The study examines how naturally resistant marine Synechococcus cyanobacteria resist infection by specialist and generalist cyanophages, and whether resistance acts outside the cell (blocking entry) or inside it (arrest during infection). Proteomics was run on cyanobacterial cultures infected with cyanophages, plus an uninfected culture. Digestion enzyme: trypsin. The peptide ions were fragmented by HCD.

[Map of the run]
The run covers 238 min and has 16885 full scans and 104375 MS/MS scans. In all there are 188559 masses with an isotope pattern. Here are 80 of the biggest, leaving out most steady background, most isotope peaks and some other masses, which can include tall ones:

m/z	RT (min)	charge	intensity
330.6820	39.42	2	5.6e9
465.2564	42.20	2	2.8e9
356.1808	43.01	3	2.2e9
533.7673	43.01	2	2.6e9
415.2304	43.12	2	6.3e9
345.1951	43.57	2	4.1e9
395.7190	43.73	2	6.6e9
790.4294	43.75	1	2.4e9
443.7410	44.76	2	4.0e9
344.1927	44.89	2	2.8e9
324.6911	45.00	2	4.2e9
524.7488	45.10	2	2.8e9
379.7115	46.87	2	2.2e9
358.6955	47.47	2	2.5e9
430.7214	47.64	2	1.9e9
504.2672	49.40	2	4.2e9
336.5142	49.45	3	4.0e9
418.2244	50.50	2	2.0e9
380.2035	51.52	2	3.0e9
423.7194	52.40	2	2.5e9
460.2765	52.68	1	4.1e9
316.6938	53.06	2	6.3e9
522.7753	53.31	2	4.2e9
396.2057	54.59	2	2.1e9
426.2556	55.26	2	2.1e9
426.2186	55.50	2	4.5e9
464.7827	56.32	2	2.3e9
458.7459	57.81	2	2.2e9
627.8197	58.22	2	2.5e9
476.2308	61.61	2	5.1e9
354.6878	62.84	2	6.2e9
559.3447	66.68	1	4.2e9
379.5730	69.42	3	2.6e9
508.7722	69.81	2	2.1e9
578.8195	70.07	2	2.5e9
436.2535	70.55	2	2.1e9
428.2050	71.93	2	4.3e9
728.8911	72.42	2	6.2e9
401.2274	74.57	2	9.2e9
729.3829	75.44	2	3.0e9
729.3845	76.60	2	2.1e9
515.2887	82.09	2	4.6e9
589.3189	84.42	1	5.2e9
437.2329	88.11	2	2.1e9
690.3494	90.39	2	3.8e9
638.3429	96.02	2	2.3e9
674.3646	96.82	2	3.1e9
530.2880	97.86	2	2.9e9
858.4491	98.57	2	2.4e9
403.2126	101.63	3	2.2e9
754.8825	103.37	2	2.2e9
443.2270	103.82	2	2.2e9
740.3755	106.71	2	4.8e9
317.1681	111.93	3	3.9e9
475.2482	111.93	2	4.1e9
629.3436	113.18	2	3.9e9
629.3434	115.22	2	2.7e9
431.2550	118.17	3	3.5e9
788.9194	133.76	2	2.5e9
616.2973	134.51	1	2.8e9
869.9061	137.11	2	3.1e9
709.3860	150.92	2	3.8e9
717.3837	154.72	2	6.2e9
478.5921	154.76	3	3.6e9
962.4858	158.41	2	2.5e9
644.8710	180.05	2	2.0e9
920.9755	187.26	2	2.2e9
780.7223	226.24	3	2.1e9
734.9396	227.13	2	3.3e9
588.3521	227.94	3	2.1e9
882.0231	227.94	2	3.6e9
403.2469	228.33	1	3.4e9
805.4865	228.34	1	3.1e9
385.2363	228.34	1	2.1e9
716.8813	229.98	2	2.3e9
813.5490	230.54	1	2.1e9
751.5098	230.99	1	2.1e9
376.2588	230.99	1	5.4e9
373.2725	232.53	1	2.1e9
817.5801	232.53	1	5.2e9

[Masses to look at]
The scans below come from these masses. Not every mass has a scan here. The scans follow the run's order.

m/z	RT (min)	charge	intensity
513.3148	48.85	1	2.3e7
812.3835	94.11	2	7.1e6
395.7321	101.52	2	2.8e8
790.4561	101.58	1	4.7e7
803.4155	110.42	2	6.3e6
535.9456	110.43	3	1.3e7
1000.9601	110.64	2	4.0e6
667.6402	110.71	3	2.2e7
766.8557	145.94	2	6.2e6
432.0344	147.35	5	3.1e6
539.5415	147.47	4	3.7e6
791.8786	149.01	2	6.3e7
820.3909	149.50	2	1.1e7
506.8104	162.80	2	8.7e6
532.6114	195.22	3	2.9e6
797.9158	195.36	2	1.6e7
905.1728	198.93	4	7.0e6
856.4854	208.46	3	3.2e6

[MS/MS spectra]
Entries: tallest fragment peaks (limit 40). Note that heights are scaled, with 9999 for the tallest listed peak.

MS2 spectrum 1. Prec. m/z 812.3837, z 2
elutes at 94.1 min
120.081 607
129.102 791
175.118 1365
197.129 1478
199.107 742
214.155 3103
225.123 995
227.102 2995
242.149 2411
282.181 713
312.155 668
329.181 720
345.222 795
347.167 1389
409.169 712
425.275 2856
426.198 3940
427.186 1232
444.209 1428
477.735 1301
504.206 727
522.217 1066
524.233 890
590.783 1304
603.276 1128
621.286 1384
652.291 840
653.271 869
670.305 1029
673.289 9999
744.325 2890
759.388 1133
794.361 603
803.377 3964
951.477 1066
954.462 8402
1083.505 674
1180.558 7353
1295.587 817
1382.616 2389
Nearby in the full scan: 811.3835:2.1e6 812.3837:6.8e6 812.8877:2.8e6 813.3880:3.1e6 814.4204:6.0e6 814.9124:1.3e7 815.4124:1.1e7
Likeliest peptide: QLSDPEPLAPGGDGDR - 99%
Peak identities: 175.118 (y1), 199.107 (internal-PE-28), 214.155 (a2), 225.123 (b2-17), 227.102 (internal-PE), 242.149 (b2), 282.181 (internal-PLA), 312.155 (b3-17), 329.181 (b3), 347.167 (y3), 426.198 (b4-18), 427.186 (b4-17), 444.209 (b4), 477.735 (y10^2), 524.233 (b5-17), 590.783 (y12^2), 652.291 (b6-18), 653.271 (b6-17), 670.305 (b6), 673.289 (y7), 744.325 (y8), 803.377 (p-18^2), 951.477 (b9), 954.462 (y10), 1083.505 (y11), 1180.558 (y12), 1295.587 (y13), 1382.616 (y14)

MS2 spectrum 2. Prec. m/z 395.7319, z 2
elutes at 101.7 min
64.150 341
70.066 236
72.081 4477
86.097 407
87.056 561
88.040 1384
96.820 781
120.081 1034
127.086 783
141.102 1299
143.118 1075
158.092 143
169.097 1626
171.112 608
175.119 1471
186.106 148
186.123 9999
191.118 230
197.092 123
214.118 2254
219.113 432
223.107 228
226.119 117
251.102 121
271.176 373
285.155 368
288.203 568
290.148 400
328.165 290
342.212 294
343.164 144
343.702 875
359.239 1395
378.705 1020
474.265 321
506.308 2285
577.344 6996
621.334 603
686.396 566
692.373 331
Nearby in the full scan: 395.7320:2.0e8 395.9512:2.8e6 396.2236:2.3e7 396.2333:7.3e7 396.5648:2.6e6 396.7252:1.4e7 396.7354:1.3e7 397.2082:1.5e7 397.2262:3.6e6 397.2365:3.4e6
Likeliest peptide: NVAFALR - 99%
Peak identities: 72.081 (immonium V), 86.097 (immonium L/I), 87.056 (a1), 120.081 (immonium F), 143.118 (internal-VA-28), 158.092 (y1-17), 171.112 (internal-VA), 175.119 (y1), 186.123 (a2), 191.118 (internal-AF-28), 197.092 (b2-17), 214.118 (b2), 219.113 (internal-AF), 271.176 (y2-17), 285.155 (b3), 288.203 (y2), 290.148 (internal-AFA), 342.212 (y3-17), 359.239 (y3), 506.308 (y4), 577.344 (y5)

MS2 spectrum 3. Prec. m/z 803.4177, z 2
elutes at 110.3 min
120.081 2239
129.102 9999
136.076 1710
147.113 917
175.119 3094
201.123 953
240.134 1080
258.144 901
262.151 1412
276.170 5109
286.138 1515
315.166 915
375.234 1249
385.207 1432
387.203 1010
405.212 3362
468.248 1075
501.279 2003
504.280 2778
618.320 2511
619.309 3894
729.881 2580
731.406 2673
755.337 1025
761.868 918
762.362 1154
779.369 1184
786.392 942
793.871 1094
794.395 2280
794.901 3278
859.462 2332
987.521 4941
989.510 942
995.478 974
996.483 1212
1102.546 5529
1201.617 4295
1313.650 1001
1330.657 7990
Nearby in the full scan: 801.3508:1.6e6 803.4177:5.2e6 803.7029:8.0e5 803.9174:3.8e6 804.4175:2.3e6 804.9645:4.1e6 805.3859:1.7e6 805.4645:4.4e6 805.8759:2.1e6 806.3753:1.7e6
Likeliest peptide: FKEVDQQLNELSR - 99%
Peak identities: 120.081 (immonium F), 175.119 (y1), 201.123 (internal-LS), 240.134 (internal-KE-18), 258.144 (internal-KE), 262.151 (y2), 276.170 (b2), 375.234 (y3), 387.203 (b3-18), 405.212 (b3), 504.280 (b4), 618.320 (y5), 619.309 (b5), 729.881 (y12^2), 731.406 (y6), 794.901 (p-17^2), 859.462 (y7), 987.521 (y8), 1102.546 (b9), 1201.617 (y10), 1330.657 (y11)

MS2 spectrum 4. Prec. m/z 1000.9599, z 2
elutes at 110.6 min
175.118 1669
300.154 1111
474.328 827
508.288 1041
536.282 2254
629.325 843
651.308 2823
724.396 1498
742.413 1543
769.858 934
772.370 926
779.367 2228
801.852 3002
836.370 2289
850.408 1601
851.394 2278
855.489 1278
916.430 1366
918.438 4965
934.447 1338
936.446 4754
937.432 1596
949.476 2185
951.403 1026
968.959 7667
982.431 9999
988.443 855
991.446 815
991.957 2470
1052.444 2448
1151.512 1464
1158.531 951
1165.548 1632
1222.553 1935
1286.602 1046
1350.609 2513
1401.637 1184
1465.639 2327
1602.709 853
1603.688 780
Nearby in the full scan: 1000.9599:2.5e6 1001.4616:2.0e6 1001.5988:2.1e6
Likeliest peptide: IGEVHDGAAVTDWM[Oxidation]AQER - 99%
Peak identities: 175.118 (y1), 300.154 (b3), 508.288 (a5), 536.282 (b5), 651.308 (b6), 772.370 (y6-64), 779.367 (b8), 801.852 (y14^2), 836.370 (y6), 850.408 (b9), 851.394 (y15^2), 949.476 (b10), 951.403 (y7), 968.959 (p-64^2), 988.443 (y8-64), 991.957 (p-18^2), 1052.444 (y8), 1151.512 (y9), 1165.548 (b12), 1222.553 (y10), 1350.609 (y12), 1401.637 (y13-64), 1465.639 (y13), 1602.709 (y14)

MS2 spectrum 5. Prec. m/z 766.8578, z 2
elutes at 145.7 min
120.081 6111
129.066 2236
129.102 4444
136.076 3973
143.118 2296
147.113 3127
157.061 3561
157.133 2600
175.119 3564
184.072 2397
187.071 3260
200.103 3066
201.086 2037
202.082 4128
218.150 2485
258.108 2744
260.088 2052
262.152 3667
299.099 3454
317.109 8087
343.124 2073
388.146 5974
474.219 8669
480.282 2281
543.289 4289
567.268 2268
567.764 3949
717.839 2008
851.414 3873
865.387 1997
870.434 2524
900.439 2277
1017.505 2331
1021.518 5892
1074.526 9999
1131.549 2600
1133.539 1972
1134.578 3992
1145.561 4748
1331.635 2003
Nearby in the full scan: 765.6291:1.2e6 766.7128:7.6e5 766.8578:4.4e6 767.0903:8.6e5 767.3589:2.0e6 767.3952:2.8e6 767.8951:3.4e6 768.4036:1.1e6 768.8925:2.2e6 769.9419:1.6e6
Likeliest peptide: [Carbamidomethyl]-GSDAAGFDFQYVAK - 65%; else something else - 35%
Peak identities: 120.081 (immonium F), 129.066 (internal-AG), 129.102 (y1-18), 136.076 (immonium Y), 147.113 (y1), 184.072 (b2-18), 187.071 (internal-DA), 200.103 (internal-AAG), 202.082 (b2), 218.150 (y2), 258.108 (internal-DAA), 299.099 (b3-18), 317.109 (b3), 388.146 (b4), 480.282 (y4), 870.434 (y7), 1017.505 (y8), 1074.526 (y9), 1145.561 (y10), 1331.635 (y12)

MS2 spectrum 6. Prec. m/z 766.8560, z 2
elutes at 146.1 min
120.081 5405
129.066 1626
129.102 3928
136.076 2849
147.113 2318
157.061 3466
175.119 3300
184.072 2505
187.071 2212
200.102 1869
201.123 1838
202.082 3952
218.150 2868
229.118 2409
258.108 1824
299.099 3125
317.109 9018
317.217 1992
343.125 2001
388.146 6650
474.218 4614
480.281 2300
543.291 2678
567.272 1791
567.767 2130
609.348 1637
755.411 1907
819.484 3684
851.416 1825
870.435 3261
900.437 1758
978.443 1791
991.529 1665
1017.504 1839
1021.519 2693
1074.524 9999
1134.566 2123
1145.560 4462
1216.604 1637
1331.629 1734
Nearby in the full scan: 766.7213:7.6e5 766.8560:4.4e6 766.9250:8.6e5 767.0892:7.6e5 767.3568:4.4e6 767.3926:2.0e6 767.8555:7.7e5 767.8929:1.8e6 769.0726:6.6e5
Likeliest peptide: [Carbamidomethyl]-GSDAAGFDFQYVAK - 70%; else something else - 30%
Peak identities: 120.081 (immonium F), 129.066 (internal-AG), 129.102 (y1-18), 136.076 (immonium Y), 147.113 (y1), 184.072 (b2-18), 187.071 (internal-DA), 200.102 (internal-AAG), 201.123 (y2-17), 202.082 (b2), 218.150 (y2), 258.108 (internal-DAA), 299.099 (b3-18), 317.109 (b3), 317.217 (y3), 388.146 (b4), 480.281 (y4), 755.411 (y6), 870.435 (y7), 1017.504 (y8), 1074.524 (y9), 1145.560 (y10), 1216.604 (y11), 1331.629 (y12)

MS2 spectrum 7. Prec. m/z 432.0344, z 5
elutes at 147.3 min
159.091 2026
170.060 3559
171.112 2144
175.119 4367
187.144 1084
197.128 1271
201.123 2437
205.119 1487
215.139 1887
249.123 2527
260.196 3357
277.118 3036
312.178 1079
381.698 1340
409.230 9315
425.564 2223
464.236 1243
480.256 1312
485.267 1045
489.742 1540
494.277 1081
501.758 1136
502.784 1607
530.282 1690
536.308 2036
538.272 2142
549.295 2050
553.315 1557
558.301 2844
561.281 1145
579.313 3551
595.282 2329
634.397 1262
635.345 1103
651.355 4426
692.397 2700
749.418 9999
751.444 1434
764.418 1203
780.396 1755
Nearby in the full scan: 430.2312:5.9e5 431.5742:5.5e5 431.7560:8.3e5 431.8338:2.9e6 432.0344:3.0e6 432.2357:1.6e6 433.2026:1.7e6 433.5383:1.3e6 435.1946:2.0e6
Likeliest peptide: LTGLHAHIGSQIFELEPHR via the M+1 peak - 99%
Peak identities: 171.112 (internal-GL), 175.119 (y1), 187.144 (a2), 197.128 (b2-18), 205.119 (y3^2), 215.139 (b2), 249.123 (internal-FE-28), 277.118 (internal-FE), 312.178 (y2), 381.698 (y6-18^2), 409.230 (y3), 464.236 (y7^2), 485.267 (b10-18^2), 538.272 (y4), 549.295 (b11-18^2), 558.301 (b11^2), 651.355 (y5), 780.396 (y6)

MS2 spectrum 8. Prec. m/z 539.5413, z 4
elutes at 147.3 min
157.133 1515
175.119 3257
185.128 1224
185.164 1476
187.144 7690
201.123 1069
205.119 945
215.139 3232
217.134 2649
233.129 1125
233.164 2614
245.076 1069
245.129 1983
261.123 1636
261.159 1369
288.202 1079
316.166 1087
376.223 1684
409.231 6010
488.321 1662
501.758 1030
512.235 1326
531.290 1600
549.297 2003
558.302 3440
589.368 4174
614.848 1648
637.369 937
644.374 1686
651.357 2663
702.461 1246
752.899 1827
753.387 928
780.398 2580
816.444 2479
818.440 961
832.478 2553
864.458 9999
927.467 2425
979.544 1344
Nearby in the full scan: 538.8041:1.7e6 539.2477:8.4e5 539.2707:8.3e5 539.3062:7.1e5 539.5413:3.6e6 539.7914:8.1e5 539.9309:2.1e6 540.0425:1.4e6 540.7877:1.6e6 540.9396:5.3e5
Likeliest peptide: LTGLHAHIGSQIFELEPHR - 90%
Peak identities: 175.119 (y1), 187.144 (a2), 205.119 (y3^2), 215.139 (b2), 233.164 (internal-IF-28), 261.159 (internal-IF), 409.231 (y3), 549.297 (b11-18^2), 558.302 (b11^2), 614.848 (b12^2), 651.357 (y5), 752.899 (b14^2), 780.398 (y6), 927.467 (y7)

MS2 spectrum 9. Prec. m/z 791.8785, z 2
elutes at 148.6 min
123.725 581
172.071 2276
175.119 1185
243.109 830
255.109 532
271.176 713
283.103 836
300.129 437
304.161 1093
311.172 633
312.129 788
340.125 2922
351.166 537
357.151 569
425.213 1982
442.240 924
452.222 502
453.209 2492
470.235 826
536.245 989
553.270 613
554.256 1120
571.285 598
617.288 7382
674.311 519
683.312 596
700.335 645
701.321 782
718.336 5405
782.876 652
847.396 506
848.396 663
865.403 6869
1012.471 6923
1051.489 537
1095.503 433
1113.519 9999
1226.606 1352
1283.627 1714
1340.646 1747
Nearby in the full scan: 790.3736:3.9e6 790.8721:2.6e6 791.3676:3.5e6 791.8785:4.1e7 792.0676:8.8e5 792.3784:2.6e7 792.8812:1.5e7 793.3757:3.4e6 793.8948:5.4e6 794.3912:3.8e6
Likeliest peptide: GNAGGLTFFTPSEER - 99%
Peak identities: 172.071 (b2), 175.119 (y1), 243.109 (b3), 283.103 (b4-17), 300.129 (b4), 304.161 (y2), 340.125 (b5-17), 357.151 (b5), 442.240 (a6), 452.222 (b6-18), 453.209 (b6-17), 470.235 (b6), 553.270 (b7-18), 554.256 (b7-17), 571.285 (b7), 617.288 (y5), 700.335 (b8-18), 701.321 (b8-17), 718.336 (y6), 782.876 (p-18^2), 848.396 (b9-17), 1012.471 (y8), 1095.503 (y9-18), 1113.519 (y9), 1226.606 (y10), 1283.627 (y11), 1340.646 (y12)

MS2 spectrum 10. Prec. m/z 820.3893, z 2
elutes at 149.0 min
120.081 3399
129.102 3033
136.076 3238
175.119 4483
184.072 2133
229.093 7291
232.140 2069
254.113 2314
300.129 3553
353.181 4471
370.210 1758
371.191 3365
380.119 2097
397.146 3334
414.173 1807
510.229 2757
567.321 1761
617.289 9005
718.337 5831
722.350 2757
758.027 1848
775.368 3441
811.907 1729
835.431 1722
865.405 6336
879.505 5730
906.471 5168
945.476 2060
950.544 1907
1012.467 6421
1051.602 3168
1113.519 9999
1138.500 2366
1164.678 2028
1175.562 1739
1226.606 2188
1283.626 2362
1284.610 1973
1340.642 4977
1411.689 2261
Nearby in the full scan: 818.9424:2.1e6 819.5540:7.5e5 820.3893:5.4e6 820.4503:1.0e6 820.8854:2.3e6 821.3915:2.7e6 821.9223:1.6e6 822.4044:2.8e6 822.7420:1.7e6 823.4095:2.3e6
Relative to scan 9, the neutral mass is about 57.02 Da heavier. Recurring here: that scan's y1, y5, y6, y8, y9, y10, y11 and y12. Shifted by that mass: scan 9's b2 to 229.093, b3 to 300.129, b5 to 414.173.
Likeliest peptide: [Carbamidomethyl]-GNAGGLTFFTPSEER - 60%; else something else - 40%
Peak identities: 120.081 (immonium F), 175.119 (y1), 229.093 (b2), 300.129 (b3), 397.146 (b5-17), 414.173 (b5), 510.229 (b6-17), 617.289 (y5), 718.337 (y6), 775.368 (b8), 865.405 (y7), 1012.467 (y8), 1113.519 (y9), 1226.606 (y10), 1283.626 (y11), 1340.642 (y12), 1411.689 (y13)

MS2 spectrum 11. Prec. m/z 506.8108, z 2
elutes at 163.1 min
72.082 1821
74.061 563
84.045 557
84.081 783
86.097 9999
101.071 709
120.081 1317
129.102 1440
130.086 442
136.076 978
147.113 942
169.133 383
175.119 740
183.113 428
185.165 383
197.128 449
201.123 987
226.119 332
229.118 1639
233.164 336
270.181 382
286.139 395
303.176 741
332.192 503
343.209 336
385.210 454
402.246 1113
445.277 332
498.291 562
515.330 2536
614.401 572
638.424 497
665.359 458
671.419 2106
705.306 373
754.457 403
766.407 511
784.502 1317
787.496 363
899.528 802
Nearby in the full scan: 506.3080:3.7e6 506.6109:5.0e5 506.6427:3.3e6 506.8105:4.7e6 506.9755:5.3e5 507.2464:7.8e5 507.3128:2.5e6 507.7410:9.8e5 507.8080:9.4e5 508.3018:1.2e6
Likeliest peptide: IDLGVLVAGR - 99%
Peak identities: 72.082 (immonium V), 86.097 (immonium L/I), 175.119 (y1), 201.123 (a2), 229.118 (b2), 270.181 (internal-LGV), 286.139 (internal-DLG), 303.176 (y3), 385.210 (internal-DLGV), 402.246 (y4), 498.291 (b5), 515.330 (y5), 614.401 (y6), 671.419 (y7), 784.502 (y8), 899.528 (y9)

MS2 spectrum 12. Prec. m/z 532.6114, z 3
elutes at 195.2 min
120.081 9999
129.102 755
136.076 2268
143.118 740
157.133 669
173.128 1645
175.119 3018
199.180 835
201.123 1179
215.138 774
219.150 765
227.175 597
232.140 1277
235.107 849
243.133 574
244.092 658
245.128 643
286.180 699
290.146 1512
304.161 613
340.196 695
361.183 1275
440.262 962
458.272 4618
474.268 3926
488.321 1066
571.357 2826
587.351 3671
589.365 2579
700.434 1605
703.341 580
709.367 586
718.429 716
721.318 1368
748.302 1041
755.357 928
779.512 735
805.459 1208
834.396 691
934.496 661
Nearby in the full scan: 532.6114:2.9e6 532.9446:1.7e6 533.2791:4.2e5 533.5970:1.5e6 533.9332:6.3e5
Likeliest peptide: YQGLGNDFLILEGR via the M+1 peak - 85%; else something else - 15%
Peak identities: 120.081 (immonium F), 136.076 (immonium Y), 175.119 (y1), 199.180 (internal-LI-28), 215.138 (internal-LE-28), 227.175 (internal-LI), 232.140 (y2), 243.133 (internal-LE), 361.183 (y3), 474.268 (y4), 587.351 (y5), 700.434 (y6)

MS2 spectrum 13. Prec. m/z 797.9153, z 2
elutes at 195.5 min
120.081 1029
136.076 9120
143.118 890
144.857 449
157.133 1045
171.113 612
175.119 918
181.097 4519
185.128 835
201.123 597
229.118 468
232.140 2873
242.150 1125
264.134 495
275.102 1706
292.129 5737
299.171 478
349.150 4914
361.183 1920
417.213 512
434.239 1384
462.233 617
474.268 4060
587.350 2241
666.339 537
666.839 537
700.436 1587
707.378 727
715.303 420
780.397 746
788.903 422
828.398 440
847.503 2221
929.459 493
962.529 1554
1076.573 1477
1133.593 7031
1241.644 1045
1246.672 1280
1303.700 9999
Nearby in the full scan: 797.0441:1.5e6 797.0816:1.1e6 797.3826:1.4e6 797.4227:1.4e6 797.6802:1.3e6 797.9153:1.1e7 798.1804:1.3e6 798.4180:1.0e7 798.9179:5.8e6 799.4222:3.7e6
Likeliest peptide: YQGLGNDFLILEGR - 99%
Peak identities: 120.081 (immonium F), 136.076 (immonium Y), 143.118 (internal-GL-28), 171.113 (internal-GL), 175.119 (y1), 232.140 (y2), 264.134 (a2), 275.102 (b2-17), 292.129 (b2), 299.171 (internal-QGL), 349.150 (b3), 361.183 (y3), 434.239 (a4), 462.233 (b4), 474.268 (y4), 587.350 (y5), 700.436 (y6), 707.378 (y13-18^2), 788.903 (p-18^2), 847.503 (y7), 962.529 (y8), 1076.573 (y9), 1133.593 (y10), 1246.672 (y11), 1303.700 (y12)

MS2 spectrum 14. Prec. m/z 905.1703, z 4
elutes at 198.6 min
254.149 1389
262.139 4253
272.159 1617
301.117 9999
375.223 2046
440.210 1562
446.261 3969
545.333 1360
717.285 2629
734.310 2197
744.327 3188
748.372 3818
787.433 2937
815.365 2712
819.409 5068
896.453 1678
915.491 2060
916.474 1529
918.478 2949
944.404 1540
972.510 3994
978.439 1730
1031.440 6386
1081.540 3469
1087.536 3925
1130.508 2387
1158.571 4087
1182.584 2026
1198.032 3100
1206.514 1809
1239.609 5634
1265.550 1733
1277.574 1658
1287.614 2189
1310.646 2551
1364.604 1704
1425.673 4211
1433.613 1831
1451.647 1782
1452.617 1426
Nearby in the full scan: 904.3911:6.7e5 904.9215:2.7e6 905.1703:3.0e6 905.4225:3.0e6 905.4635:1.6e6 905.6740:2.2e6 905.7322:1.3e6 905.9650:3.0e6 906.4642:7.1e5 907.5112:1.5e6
Likeliest peptide: AGNFGGETPFGGGGASSLATLETSYEADGGANQVAIDK via the M+1 peak - 90%
Peak identities: 254.149 (internal-SLA-18), 262.139 (y2), 272.159 (internal-SLA), 375.223 (y3), 446.261 (y4), 545.333 (y5), 717.285 (b8-17), 734.310 (b8), 787.433 (y7), 915.491 (y9), 972.510 (y10), 978.439 (b10), 1087.536 (y11), 1158.571 (y12), 1206.514 (b14), 1287.614 (y13), 1433.613 (b17-18)

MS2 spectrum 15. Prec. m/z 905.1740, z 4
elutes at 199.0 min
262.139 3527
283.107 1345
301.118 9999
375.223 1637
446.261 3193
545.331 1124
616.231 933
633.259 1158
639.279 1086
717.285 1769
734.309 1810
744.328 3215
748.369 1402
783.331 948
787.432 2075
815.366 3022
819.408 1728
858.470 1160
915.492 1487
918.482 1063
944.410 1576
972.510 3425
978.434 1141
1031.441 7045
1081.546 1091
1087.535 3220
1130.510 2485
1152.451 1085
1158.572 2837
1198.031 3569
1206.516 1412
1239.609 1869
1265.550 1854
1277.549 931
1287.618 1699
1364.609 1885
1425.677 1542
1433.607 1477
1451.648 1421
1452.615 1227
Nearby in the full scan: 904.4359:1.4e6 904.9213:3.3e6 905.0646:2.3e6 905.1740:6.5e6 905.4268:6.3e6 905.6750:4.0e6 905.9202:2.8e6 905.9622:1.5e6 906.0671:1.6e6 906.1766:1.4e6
Likeliest peptide: AGNFGGETPFGGGGASSLATLETSYEADGGANQVAIDK via the M+1 peak - 90%
Peak identities: 262.139 (y2), 375.223 (y3), 446.261 (y4), 545.331 (y5), 616.231 (b7-17), 633.259 (b7), 717.285 (b8-17), 734.309 (b8), 787.432 (y7), 858.470 (y8), 915.492 (y9), 972.510 (y10), 978.434 (b10), 1087.535 (y11), 1158.572 (y12), 1206.516 (b14), 1277.549 (b15), 1287.618 (y13), 1433.607 (b17-18)

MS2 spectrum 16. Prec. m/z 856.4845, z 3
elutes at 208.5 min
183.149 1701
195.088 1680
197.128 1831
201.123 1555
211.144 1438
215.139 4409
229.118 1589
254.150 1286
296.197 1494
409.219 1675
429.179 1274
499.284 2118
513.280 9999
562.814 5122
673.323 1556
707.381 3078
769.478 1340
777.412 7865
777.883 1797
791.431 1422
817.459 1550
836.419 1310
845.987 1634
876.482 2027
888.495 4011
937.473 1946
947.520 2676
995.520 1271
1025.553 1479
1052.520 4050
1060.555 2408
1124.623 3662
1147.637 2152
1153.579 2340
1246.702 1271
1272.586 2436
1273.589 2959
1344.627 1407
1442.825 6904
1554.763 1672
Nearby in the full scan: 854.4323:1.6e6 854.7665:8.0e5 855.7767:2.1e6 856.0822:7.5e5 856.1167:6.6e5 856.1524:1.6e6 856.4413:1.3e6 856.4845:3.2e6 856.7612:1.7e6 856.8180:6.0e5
Likeliest peptide: HGPIALLDAHVPVVSIAVPGTVFEK via the M+1 peak - 90%
Peak identities: 183.149 (internal-PI-28), 195.088 (b2), 197.128 (internal-VP), 201.123 (internal-SI), 211.144 (internal-PI), 229.118 (internal-LD), 254.150 (internal-VPG), 296.197 (internal-VPV), 513.280 (b10^2), 562.814 (b11^2), 777.412 (y7), 817.459 (b8), 845.987 (b17^2), 876.482 (y8), 888.495 (b9), 947.520 (y9), 1025.553 (b10), 1124.623 (b11), 1147.637 (y11), 1246.702 (y12), 1442.825 (y14)

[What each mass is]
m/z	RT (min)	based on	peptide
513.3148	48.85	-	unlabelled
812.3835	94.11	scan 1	QLSDPEPLAPGGDGDR
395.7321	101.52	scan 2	NVAFALR
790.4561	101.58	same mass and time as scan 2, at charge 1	NVAFALR
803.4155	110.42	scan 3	FKEVDQQLNELSR
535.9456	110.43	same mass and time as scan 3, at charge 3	FKEVDQQLNELSR
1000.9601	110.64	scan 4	IGEVHDGAAVTDWM[Oxidation]AQER
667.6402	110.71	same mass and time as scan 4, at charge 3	IGEVHDGAAVTDWM[Oxidation]AQER
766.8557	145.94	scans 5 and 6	[Carbamidomethyl]-GSDAAGFDFQYVAK (uncertain)
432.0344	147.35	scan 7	LTGLHAHIGSQIFELEPHR via the M+1 peak
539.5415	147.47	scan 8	LTGLHAHIGSQIFELEPHR
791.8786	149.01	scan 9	GNAGGLTFFTPSEER
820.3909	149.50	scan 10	[Carbamidomethyl]-GNAGGLTFFTPSEER (uncertain)
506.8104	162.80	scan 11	IDLGVLVAGR
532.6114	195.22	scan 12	YQGLGNDFLILEGR via the M+1 peak
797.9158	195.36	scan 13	YQGLGNDFLILEGR
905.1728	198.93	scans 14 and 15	AGNFGGETPFGGGGASSLATLETSYEADGGANQVAIDK via the M+1 peak
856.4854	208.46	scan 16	HGPIALLDAHVPVVSIAVPGTVFEK via the M+1 peak